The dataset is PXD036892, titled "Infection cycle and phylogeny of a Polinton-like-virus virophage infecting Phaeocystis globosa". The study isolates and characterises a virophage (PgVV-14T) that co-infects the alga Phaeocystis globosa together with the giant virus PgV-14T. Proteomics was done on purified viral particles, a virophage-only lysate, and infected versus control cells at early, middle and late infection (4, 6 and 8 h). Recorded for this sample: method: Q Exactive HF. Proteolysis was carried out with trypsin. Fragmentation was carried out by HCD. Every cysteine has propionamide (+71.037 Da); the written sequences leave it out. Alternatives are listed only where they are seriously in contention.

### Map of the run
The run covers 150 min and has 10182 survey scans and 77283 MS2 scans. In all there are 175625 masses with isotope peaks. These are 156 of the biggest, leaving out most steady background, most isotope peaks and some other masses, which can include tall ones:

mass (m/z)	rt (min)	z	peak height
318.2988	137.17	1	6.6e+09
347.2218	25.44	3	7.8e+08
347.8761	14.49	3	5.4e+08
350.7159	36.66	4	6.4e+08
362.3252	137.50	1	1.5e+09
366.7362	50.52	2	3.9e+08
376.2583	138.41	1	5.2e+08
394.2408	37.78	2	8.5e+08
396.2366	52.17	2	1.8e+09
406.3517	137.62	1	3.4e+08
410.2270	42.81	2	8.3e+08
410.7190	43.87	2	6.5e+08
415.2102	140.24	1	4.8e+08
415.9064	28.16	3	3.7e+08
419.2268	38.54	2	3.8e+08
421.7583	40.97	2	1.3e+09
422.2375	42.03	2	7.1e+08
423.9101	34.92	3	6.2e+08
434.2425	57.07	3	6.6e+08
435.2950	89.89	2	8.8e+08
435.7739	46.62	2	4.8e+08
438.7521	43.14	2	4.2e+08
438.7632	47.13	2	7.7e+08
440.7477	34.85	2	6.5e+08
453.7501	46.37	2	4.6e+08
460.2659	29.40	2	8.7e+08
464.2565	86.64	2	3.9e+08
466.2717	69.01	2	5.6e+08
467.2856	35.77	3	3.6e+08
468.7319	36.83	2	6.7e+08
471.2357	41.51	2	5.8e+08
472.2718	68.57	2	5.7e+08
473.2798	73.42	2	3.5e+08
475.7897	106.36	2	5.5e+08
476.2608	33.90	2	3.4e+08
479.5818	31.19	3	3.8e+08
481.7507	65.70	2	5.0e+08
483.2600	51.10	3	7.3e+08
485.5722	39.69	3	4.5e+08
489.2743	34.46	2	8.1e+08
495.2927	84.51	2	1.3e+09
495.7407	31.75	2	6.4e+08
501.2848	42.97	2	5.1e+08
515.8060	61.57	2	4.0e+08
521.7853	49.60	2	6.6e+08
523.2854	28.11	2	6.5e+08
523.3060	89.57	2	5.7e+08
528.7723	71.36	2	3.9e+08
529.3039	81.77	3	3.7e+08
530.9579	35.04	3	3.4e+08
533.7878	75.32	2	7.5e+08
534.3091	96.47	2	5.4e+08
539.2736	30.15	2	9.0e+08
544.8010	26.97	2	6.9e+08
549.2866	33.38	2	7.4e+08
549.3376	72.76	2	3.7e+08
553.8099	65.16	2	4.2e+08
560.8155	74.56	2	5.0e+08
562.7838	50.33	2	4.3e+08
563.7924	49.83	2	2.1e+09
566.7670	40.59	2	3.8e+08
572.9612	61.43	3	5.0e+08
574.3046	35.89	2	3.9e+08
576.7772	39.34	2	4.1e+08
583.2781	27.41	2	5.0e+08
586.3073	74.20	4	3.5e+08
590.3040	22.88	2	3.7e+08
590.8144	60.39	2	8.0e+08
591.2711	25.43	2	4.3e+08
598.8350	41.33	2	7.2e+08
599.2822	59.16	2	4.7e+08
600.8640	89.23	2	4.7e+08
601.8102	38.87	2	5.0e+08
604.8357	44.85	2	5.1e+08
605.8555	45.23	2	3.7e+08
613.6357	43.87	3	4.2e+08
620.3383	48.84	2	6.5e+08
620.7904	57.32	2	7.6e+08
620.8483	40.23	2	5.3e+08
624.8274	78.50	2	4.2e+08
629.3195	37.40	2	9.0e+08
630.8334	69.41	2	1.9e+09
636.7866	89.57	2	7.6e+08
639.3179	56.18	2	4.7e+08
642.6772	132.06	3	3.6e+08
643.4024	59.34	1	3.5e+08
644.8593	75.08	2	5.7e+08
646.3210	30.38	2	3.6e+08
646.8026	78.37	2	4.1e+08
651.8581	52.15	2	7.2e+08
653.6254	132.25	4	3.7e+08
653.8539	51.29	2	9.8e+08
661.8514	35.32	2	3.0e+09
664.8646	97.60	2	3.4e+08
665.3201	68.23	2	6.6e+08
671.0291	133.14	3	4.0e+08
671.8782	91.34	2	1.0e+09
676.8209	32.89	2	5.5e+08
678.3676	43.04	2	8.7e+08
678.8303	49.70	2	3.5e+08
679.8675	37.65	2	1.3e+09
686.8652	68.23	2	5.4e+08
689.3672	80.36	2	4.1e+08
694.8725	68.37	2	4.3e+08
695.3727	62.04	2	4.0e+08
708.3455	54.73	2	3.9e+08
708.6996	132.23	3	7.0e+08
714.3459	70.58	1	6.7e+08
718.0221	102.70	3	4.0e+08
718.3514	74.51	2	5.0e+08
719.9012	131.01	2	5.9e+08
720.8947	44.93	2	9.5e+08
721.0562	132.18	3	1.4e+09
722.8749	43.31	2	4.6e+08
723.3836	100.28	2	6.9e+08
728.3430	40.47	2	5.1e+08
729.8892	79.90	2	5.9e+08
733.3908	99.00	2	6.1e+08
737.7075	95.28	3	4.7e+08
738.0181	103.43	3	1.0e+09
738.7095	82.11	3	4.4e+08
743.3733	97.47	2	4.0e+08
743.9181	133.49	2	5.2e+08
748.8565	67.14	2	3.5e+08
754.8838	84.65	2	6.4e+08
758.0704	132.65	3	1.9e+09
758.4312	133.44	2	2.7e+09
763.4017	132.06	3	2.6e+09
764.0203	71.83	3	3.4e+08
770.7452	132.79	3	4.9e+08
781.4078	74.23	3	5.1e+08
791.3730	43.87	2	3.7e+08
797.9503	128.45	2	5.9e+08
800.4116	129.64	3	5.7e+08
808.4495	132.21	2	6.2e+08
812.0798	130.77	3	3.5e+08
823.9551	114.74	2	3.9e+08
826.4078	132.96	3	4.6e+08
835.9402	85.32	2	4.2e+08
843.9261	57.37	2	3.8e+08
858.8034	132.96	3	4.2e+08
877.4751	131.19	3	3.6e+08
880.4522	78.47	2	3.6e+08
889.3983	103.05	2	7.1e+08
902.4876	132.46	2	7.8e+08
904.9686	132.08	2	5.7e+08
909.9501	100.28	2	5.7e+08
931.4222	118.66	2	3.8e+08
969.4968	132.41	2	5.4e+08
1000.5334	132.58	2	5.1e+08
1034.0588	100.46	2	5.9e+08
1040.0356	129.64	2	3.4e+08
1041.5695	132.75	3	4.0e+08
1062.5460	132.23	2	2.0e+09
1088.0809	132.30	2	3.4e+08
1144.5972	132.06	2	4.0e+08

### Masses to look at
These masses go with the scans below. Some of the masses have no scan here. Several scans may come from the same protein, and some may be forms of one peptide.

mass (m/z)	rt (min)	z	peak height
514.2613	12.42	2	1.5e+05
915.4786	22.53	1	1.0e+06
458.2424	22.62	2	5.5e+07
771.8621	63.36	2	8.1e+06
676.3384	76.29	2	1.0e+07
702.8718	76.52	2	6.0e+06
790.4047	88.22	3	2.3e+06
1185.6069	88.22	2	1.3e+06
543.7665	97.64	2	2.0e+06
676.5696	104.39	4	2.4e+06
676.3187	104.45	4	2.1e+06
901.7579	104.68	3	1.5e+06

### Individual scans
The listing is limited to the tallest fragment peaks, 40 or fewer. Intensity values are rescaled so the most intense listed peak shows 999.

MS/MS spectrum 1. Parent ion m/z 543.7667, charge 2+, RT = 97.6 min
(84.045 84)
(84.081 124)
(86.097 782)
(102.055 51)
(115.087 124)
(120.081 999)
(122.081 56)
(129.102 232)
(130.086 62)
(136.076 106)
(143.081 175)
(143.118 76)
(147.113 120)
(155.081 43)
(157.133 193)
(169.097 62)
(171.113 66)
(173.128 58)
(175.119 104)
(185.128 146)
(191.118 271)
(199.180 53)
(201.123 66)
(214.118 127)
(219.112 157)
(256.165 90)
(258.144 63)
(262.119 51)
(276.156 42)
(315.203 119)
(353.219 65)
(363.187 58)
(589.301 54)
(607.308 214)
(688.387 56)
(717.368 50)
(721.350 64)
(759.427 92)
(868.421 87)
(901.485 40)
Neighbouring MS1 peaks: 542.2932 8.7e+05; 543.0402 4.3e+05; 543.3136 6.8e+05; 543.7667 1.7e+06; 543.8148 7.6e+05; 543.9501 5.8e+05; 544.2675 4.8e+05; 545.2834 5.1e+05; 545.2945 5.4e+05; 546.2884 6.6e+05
Best match: FAFNPFSEK [99%]
Annotated peaks: 147.113: y1, 276.156: y2, 363.187: y3, 607.308: y5, 721.350: y6, 868.421: y7, 219.112: b2, 129.102: y1-18, 130.086: y1-17, 258.144: y2-18, 589.301: y5-18, 191.118: a2, 84.045: imm E-18, 84.081: imm K-17, 102.055: imm E, 120.081: imm F

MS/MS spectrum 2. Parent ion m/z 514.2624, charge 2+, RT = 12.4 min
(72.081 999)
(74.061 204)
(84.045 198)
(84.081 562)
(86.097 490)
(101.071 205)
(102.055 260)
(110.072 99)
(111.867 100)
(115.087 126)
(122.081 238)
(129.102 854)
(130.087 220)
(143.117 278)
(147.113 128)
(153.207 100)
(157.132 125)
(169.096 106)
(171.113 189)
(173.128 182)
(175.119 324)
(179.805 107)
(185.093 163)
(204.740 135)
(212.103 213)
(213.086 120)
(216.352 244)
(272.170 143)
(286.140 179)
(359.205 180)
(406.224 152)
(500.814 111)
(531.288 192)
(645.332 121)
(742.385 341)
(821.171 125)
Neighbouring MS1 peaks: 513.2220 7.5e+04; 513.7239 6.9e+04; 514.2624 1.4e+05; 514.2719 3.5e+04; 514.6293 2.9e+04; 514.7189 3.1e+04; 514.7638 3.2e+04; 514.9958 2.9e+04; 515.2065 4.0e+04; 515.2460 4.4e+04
Best match: VADPNATPSR [90%]
Annotated peaks: 175.119: y1, 359.205: y3, 531.288: y5, 645.332: y6, 742.385: y7, 171.113: b2, 286.140: b3, 143.117: a2, 72.081: imm V, 74.061: imm T

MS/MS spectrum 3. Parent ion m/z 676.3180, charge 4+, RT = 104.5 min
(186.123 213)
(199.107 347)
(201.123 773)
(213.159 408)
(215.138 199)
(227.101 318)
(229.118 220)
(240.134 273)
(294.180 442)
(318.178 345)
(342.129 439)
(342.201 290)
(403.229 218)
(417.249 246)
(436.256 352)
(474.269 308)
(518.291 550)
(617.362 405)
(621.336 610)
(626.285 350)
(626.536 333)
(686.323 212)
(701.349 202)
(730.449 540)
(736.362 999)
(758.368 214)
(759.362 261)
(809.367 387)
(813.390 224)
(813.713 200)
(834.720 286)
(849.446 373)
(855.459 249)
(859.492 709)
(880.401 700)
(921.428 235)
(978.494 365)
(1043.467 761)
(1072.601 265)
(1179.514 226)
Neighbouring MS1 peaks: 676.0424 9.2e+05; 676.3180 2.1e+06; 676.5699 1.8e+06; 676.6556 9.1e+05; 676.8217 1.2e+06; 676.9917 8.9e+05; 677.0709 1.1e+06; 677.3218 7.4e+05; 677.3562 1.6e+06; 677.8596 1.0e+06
Best match: LSPEDVQKM[Oxidation]TADAEKYAEEDAAFK [90%]
Annotated peaks: 294.180: y2, 436.256: y4, 809.367: y7, 880.401: y8, 1043.467: y9, 686.323: y12^2, 834.720: y22^3, 626.285: y22^4, 201.123: b2, 342.129: PED internal, 626.536: y22^4 M+1

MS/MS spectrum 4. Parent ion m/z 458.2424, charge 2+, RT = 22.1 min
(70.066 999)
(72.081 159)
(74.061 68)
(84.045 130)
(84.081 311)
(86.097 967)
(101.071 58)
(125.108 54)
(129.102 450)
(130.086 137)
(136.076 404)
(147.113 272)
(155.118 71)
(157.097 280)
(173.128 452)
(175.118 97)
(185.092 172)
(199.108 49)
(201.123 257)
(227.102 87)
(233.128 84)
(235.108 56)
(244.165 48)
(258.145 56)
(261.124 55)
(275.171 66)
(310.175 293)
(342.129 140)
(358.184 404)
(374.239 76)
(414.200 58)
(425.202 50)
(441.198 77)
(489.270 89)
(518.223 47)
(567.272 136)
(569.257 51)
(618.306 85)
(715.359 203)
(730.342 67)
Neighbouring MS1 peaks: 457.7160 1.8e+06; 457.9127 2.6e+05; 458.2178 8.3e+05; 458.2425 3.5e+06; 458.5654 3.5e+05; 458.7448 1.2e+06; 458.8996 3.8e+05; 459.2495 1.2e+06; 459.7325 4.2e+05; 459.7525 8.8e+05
Best match: LSPEDVQK [99%]
Annotated peaks: 147.113: y1, 275.171: y2, 374.239: y3, 489.270: y4, 618.306: y5, 715.359: y6, 358.184: y6^2, 201.123: b2, 129.102: y1-18, 130.086: y1-17, 258.145: y2-17, 173.128: a2, 157.097: SP-28 internal, 185.092: SP internal, 199.108: PE-28 internal, 227.102: PE internal, 342.129: PED internal, 441.198: PEDV internal, 569.257: PEDVQ internal, 70.066: imm P, 72.081: imm V, 84.045: imm E-18, 84.081: imm K-17, 86.097: imm L/I, 101.071: imm Q

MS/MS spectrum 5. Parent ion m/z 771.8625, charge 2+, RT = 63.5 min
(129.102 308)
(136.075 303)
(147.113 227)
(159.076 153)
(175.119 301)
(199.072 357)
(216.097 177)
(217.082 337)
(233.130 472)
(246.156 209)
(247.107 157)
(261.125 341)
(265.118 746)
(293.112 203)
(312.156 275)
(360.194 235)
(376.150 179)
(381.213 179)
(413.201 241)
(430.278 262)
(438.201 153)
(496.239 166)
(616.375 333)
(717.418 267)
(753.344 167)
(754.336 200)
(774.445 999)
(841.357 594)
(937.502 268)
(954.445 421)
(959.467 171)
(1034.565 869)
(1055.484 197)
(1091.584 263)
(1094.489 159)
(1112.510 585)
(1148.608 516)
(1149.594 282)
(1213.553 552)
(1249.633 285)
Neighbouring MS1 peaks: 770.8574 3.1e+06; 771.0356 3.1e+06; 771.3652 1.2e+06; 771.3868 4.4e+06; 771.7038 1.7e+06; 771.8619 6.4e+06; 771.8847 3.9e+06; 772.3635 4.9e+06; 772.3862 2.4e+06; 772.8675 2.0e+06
Best match: ESLTGTLSEEDYAK [99%]
Annotated peaks: 147.113: y1, 381.213: y3, 496.239: y4, 841.357: y7, 954.445: y8, 1055.484: y9, 1112.510: y10, 1213.553: y11, 217.082: b2, 129.102: y1-18, 199.072: b2-18, 312.156: b3-18, 413.201: b4-18, 136.075: imm Y

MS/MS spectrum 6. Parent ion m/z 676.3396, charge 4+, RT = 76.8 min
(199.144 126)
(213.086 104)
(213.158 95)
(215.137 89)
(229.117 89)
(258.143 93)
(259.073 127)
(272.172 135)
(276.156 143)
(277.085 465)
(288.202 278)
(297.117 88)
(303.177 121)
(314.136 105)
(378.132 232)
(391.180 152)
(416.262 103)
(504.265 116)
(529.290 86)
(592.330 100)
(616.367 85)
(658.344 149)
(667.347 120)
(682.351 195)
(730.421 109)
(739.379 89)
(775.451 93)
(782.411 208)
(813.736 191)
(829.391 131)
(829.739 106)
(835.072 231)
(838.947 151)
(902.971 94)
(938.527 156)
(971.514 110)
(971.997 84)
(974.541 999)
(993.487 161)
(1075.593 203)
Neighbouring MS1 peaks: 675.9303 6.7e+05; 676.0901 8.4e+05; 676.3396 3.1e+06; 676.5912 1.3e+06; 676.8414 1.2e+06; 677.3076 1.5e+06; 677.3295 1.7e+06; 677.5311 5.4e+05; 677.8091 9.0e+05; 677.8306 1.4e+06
Best match: VVGNM[Oxidation]NEHQLSIGETTFTGRPELR via the M+1 peak [85%] or other [15%]
Annotated peaks: 288.202: y2, 682.351: y12^2, 782.411: y14^2, 838.947: y15^2, 902.971: y16^2, 971.514: y17^2, 835.072: y22^3, 199.144: b2, 258.143: SIG internal

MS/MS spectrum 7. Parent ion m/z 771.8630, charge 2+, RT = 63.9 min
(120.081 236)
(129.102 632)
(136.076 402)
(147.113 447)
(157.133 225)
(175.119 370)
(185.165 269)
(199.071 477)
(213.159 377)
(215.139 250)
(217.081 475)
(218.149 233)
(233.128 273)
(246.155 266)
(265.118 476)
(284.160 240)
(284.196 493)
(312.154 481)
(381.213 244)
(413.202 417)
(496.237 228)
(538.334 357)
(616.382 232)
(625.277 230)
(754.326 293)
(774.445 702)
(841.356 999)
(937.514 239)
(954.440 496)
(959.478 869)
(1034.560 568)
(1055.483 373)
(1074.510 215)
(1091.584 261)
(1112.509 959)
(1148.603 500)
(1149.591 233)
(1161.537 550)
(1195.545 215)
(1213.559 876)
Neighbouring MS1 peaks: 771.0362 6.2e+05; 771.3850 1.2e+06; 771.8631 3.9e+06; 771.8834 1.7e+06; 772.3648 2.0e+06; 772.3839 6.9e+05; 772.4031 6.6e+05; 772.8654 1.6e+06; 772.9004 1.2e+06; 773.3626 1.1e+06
The same precursor as scan 5 and at about the same time. The peaks in common include scan 5's y1, y3, y4, y7, y8, y9, y10 and y11.
Best match: ESLTGTLSEEDYAK [99%]
Annotated peaks: 147.113: y1, 218.149: y2, 381.213: y3, 496.237: y4, 625.277: y5, 754.326: y6, 841.356: y7, 954.440: y8, 1055.483: y9, 1112.509: y10, 1213.559: y11, 217.081: b2, 129.102: y1-18, 1195.545: y11-18, 199.071: b2-18, 312.154: b3-18, 413.202: b4-18, 215.139: LT internal, 136.076: imm Y

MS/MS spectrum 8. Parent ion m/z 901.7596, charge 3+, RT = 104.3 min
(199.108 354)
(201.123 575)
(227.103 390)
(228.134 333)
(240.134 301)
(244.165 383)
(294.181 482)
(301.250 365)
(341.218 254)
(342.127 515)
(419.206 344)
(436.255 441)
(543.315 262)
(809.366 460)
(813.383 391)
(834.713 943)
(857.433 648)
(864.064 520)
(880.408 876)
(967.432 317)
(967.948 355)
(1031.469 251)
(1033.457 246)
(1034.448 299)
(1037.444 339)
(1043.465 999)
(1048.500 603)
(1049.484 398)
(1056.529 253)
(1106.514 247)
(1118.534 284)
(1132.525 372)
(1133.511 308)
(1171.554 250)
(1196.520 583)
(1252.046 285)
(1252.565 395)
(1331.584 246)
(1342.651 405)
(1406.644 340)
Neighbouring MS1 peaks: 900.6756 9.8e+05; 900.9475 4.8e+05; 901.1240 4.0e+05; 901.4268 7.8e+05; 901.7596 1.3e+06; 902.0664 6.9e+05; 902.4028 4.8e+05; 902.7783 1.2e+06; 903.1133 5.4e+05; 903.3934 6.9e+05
Best match: LSPEDVQKM[Oxidation]TADAEKYAEEDAAFK via the M+1 peak [90%]
Annotated peaks: 294.181: y2, 436.255: y4, 809.366: y7, 880.408: y8, 1043.465: y9, 1171.554: y10, 967.432: y17^2, 1031.469: y18^2, 834.713: y22^3, 201.123: b2, 1196.520: b22-17^2, 342.127: PED internal

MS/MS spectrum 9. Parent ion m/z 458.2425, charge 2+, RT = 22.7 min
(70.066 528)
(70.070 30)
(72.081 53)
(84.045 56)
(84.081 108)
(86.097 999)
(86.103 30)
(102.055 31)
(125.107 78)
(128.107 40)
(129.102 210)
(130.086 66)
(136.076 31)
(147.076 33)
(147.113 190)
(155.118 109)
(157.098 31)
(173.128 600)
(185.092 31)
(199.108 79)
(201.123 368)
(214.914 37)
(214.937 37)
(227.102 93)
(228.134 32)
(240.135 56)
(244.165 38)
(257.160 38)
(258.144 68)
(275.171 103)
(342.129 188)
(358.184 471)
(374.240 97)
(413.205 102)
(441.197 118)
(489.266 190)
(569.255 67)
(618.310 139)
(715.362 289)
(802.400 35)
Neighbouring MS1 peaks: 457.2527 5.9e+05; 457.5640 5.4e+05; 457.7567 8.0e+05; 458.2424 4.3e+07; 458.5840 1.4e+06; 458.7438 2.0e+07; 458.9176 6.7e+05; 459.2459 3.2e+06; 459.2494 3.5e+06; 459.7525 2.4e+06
The same precursor as scan 4. Shared peaks include that scan's b2, y1, y2, y3, y4, y5, y6 and y6^2.
Best match: LSPEDVQK [99%]
Annotated peaks: 147.113: y1, 275.171: y2, 374.240: y3, 489.266: y4, 618.310: y5, 715.362: y6, 358.184: y6^2, 802.400: y7, 201.123: b2, 129.102: y1-18, 130.086: y1-17, 257.160: y2-18, 258.144: y2-17, 173.128: a2, 157.098: SP-28 internal, 185.092: SP internal, 199.108: PE-28 internal, 227.102: PE internal, 228.134: VQ internal, 342.129: PED internal, 441.197: PEDV internal, 569.255: PEDVQ internal, 70.066: imm P, 72.081: imm V, 84.045: imm E-18, 84.081: imm K-17, 86.097: imm L/I, 102.055: imm E

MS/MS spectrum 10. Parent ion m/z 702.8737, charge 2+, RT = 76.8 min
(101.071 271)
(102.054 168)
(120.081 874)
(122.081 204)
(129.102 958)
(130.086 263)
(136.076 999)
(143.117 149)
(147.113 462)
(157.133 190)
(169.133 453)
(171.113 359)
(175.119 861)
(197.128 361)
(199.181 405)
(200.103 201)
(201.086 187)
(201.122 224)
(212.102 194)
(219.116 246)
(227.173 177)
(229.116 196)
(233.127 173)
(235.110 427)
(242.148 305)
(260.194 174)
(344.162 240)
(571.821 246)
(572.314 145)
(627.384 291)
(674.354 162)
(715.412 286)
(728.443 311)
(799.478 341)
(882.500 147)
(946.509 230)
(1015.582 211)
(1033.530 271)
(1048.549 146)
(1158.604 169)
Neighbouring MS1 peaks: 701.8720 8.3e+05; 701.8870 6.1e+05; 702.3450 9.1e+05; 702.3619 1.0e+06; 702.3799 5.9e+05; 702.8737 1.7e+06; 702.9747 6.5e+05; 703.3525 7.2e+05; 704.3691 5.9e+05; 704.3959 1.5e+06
Best match: none found

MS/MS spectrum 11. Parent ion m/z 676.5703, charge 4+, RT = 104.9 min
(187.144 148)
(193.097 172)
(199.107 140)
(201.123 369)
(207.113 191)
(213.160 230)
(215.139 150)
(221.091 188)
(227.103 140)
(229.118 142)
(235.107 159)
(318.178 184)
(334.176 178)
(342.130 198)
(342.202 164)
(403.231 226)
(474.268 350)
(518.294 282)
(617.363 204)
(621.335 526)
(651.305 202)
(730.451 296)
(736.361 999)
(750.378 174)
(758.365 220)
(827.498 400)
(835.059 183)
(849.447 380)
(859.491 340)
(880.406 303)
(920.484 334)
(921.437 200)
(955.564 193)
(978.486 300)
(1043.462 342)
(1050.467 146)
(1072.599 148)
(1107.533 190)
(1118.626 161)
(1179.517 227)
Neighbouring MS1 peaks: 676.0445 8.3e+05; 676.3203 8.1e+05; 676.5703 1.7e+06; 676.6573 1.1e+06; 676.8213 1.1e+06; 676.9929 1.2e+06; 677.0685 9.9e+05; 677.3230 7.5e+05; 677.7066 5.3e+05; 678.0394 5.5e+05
Best match: LSPEDVQKM[Oxidation]TADAEKYAEEDAAFK via the M+1 peak [55%] or other [45%]
Annotated peaks: 880.406: y8, 1043.462: y9, 201.123: b2

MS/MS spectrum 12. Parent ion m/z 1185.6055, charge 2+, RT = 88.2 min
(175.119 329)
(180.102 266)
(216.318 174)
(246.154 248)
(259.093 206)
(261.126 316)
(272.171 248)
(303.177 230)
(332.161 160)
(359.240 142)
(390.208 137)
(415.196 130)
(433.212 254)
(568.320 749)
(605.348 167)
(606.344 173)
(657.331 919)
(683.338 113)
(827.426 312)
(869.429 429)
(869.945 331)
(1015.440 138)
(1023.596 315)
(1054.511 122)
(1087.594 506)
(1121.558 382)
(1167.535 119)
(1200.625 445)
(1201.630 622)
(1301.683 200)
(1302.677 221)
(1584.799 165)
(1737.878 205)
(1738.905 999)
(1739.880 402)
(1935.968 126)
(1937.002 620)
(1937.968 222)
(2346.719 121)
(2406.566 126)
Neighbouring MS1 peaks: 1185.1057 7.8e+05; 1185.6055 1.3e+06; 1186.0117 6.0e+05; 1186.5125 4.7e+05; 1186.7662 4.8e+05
Best match: LM[Oxidation]ATPTPGPGQTPLYGLPQEQR via the M+2 peak [95%]
Annotated peaks: 175.119: y1, 303.177: y2, 657.331: y5, 827.426: y7, 1200.625: y10, 1301.683: y11, 1737.878: y16, 1935.968: y18, 261.126: b2, 332.161: b3, 433.212: b4, 1937.002: b19, 415.196: b4-18, 1201.630: y10 M+1, 1302.677: y11 M+1

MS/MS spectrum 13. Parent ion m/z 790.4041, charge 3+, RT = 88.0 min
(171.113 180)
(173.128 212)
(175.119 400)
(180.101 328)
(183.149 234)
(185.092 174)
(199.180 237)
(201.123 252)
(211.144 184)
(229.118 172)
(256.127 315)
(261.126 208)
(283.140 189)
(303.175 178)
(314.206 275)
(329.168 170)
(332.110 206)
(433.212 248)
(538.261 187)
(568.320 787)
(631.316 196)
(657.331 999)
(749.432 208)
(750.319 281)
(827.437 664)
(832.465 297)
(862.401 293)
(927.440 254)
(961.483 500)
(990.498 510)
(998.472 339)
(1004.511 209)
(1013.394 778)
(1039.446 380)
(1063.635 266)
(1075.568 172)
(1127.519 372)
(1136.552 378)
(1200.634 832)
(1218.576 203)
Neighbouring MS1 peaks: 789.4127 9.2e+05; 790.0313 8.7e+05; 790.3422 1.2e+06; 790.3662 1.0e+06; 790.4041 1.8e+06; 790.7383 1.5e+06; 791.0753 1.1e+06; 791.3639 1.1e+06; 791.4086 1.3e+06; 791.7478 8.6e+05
Best match: LM[Oxidation]ATPTPGPGQTPLYGLPQEQR via the M+1 peak [90%]
Annotated peaks: 175.119: y1, 303.175: y2, 657.331: y5, 329.168: y5^2, 827.437: y7, 990.498: y8, 1200.634: y10, 261.126: b2, 433.212: b4, 631.316: b6, 256.127: TPG internal, 283.140: PGQ internal, 538.261: PGPGQT internal

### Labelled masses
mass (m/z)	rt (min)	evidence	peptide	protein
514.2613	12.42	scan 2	VADPNATPSR	Splicing factor 3B subunit 1 domain-containing protein (A0A7S0EYD2)
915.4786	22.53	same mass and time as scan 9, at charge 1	LSPEDVQK	Heat shock protein 70 (A0A7S0EID2)
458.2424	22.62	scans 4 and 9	LSPEDVQK	Heat shock protein 70 (A0A7S0EID2)
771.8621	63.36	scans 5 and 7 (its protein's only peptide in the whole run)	ESLTGTLSEEDYAK	Uncharacterized protein (A0A7S0HBI9) (rests on one peptide)
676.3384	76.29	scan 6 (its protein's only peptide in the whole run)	VVGNM[Oxidation]NEHQLSIGETTFTGRPELR via the M+1 peak	Dipeptidase (A0A7S0EPB0) (rests on one peptide)
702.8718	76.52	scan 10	not assigned	-
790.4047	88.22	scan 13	LM[Oxidation]ATPTPGPGQTPLYGLPQEQR via the M+1 peak	Splicing factor 3B subunit 1 domain-containing protein (A0A7S0EYD2)
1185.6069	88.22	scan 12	LM[Oxidation]ATPTPGPGQTPLYGLPQEQR via the M+2 peak	Splicing factor 3B subunit 1 domain-containing protein (A0A7S0EYD2)
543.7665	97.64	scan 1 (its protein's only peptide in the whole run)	FAFNPFSEK	mannitol 2-dehydrogenase (A0A7S0HLT1) (rests on one peptide)
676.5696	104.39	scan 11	LSPEDVQKM[Oxidation]TADAEKYAEEDAAFK via the M+1 peak (uncertain)	Heat shock protein 70 (A0A7S0EID2), if the peptide is right
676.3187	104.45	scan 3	LSPEDVQKM[Oxidation]TADAEKYAEEDAAFK	Heat shock protein 70 (A0A7S0EID2)
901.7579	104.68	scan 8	LSPEDVQKM[Oxidation]TADAEKYAEEDAAFK via the M+1 peak	Heat shock protein 70 (A0A7S0EID2)

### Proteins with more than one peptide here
- Scans 2, 12 and 13: 2 peptides of Splicing factor 3B subunit 1 domain-containing protein (PANT1444_LOCUS14220, A0A7S0EYD2, Phaeocystis antarctica). These scans cover residues 34-43 and 187-208 of its 298 residues.
- Scans 3, 4, 8 and 9: 2 peptides of Heat shock protein 70 (PANT1444_LOCUS8544, A0A7S0EID2, Phaeocystis antarctica). These scans cover residues 11-34 of its 148 residues. Scan 11 may belong here too.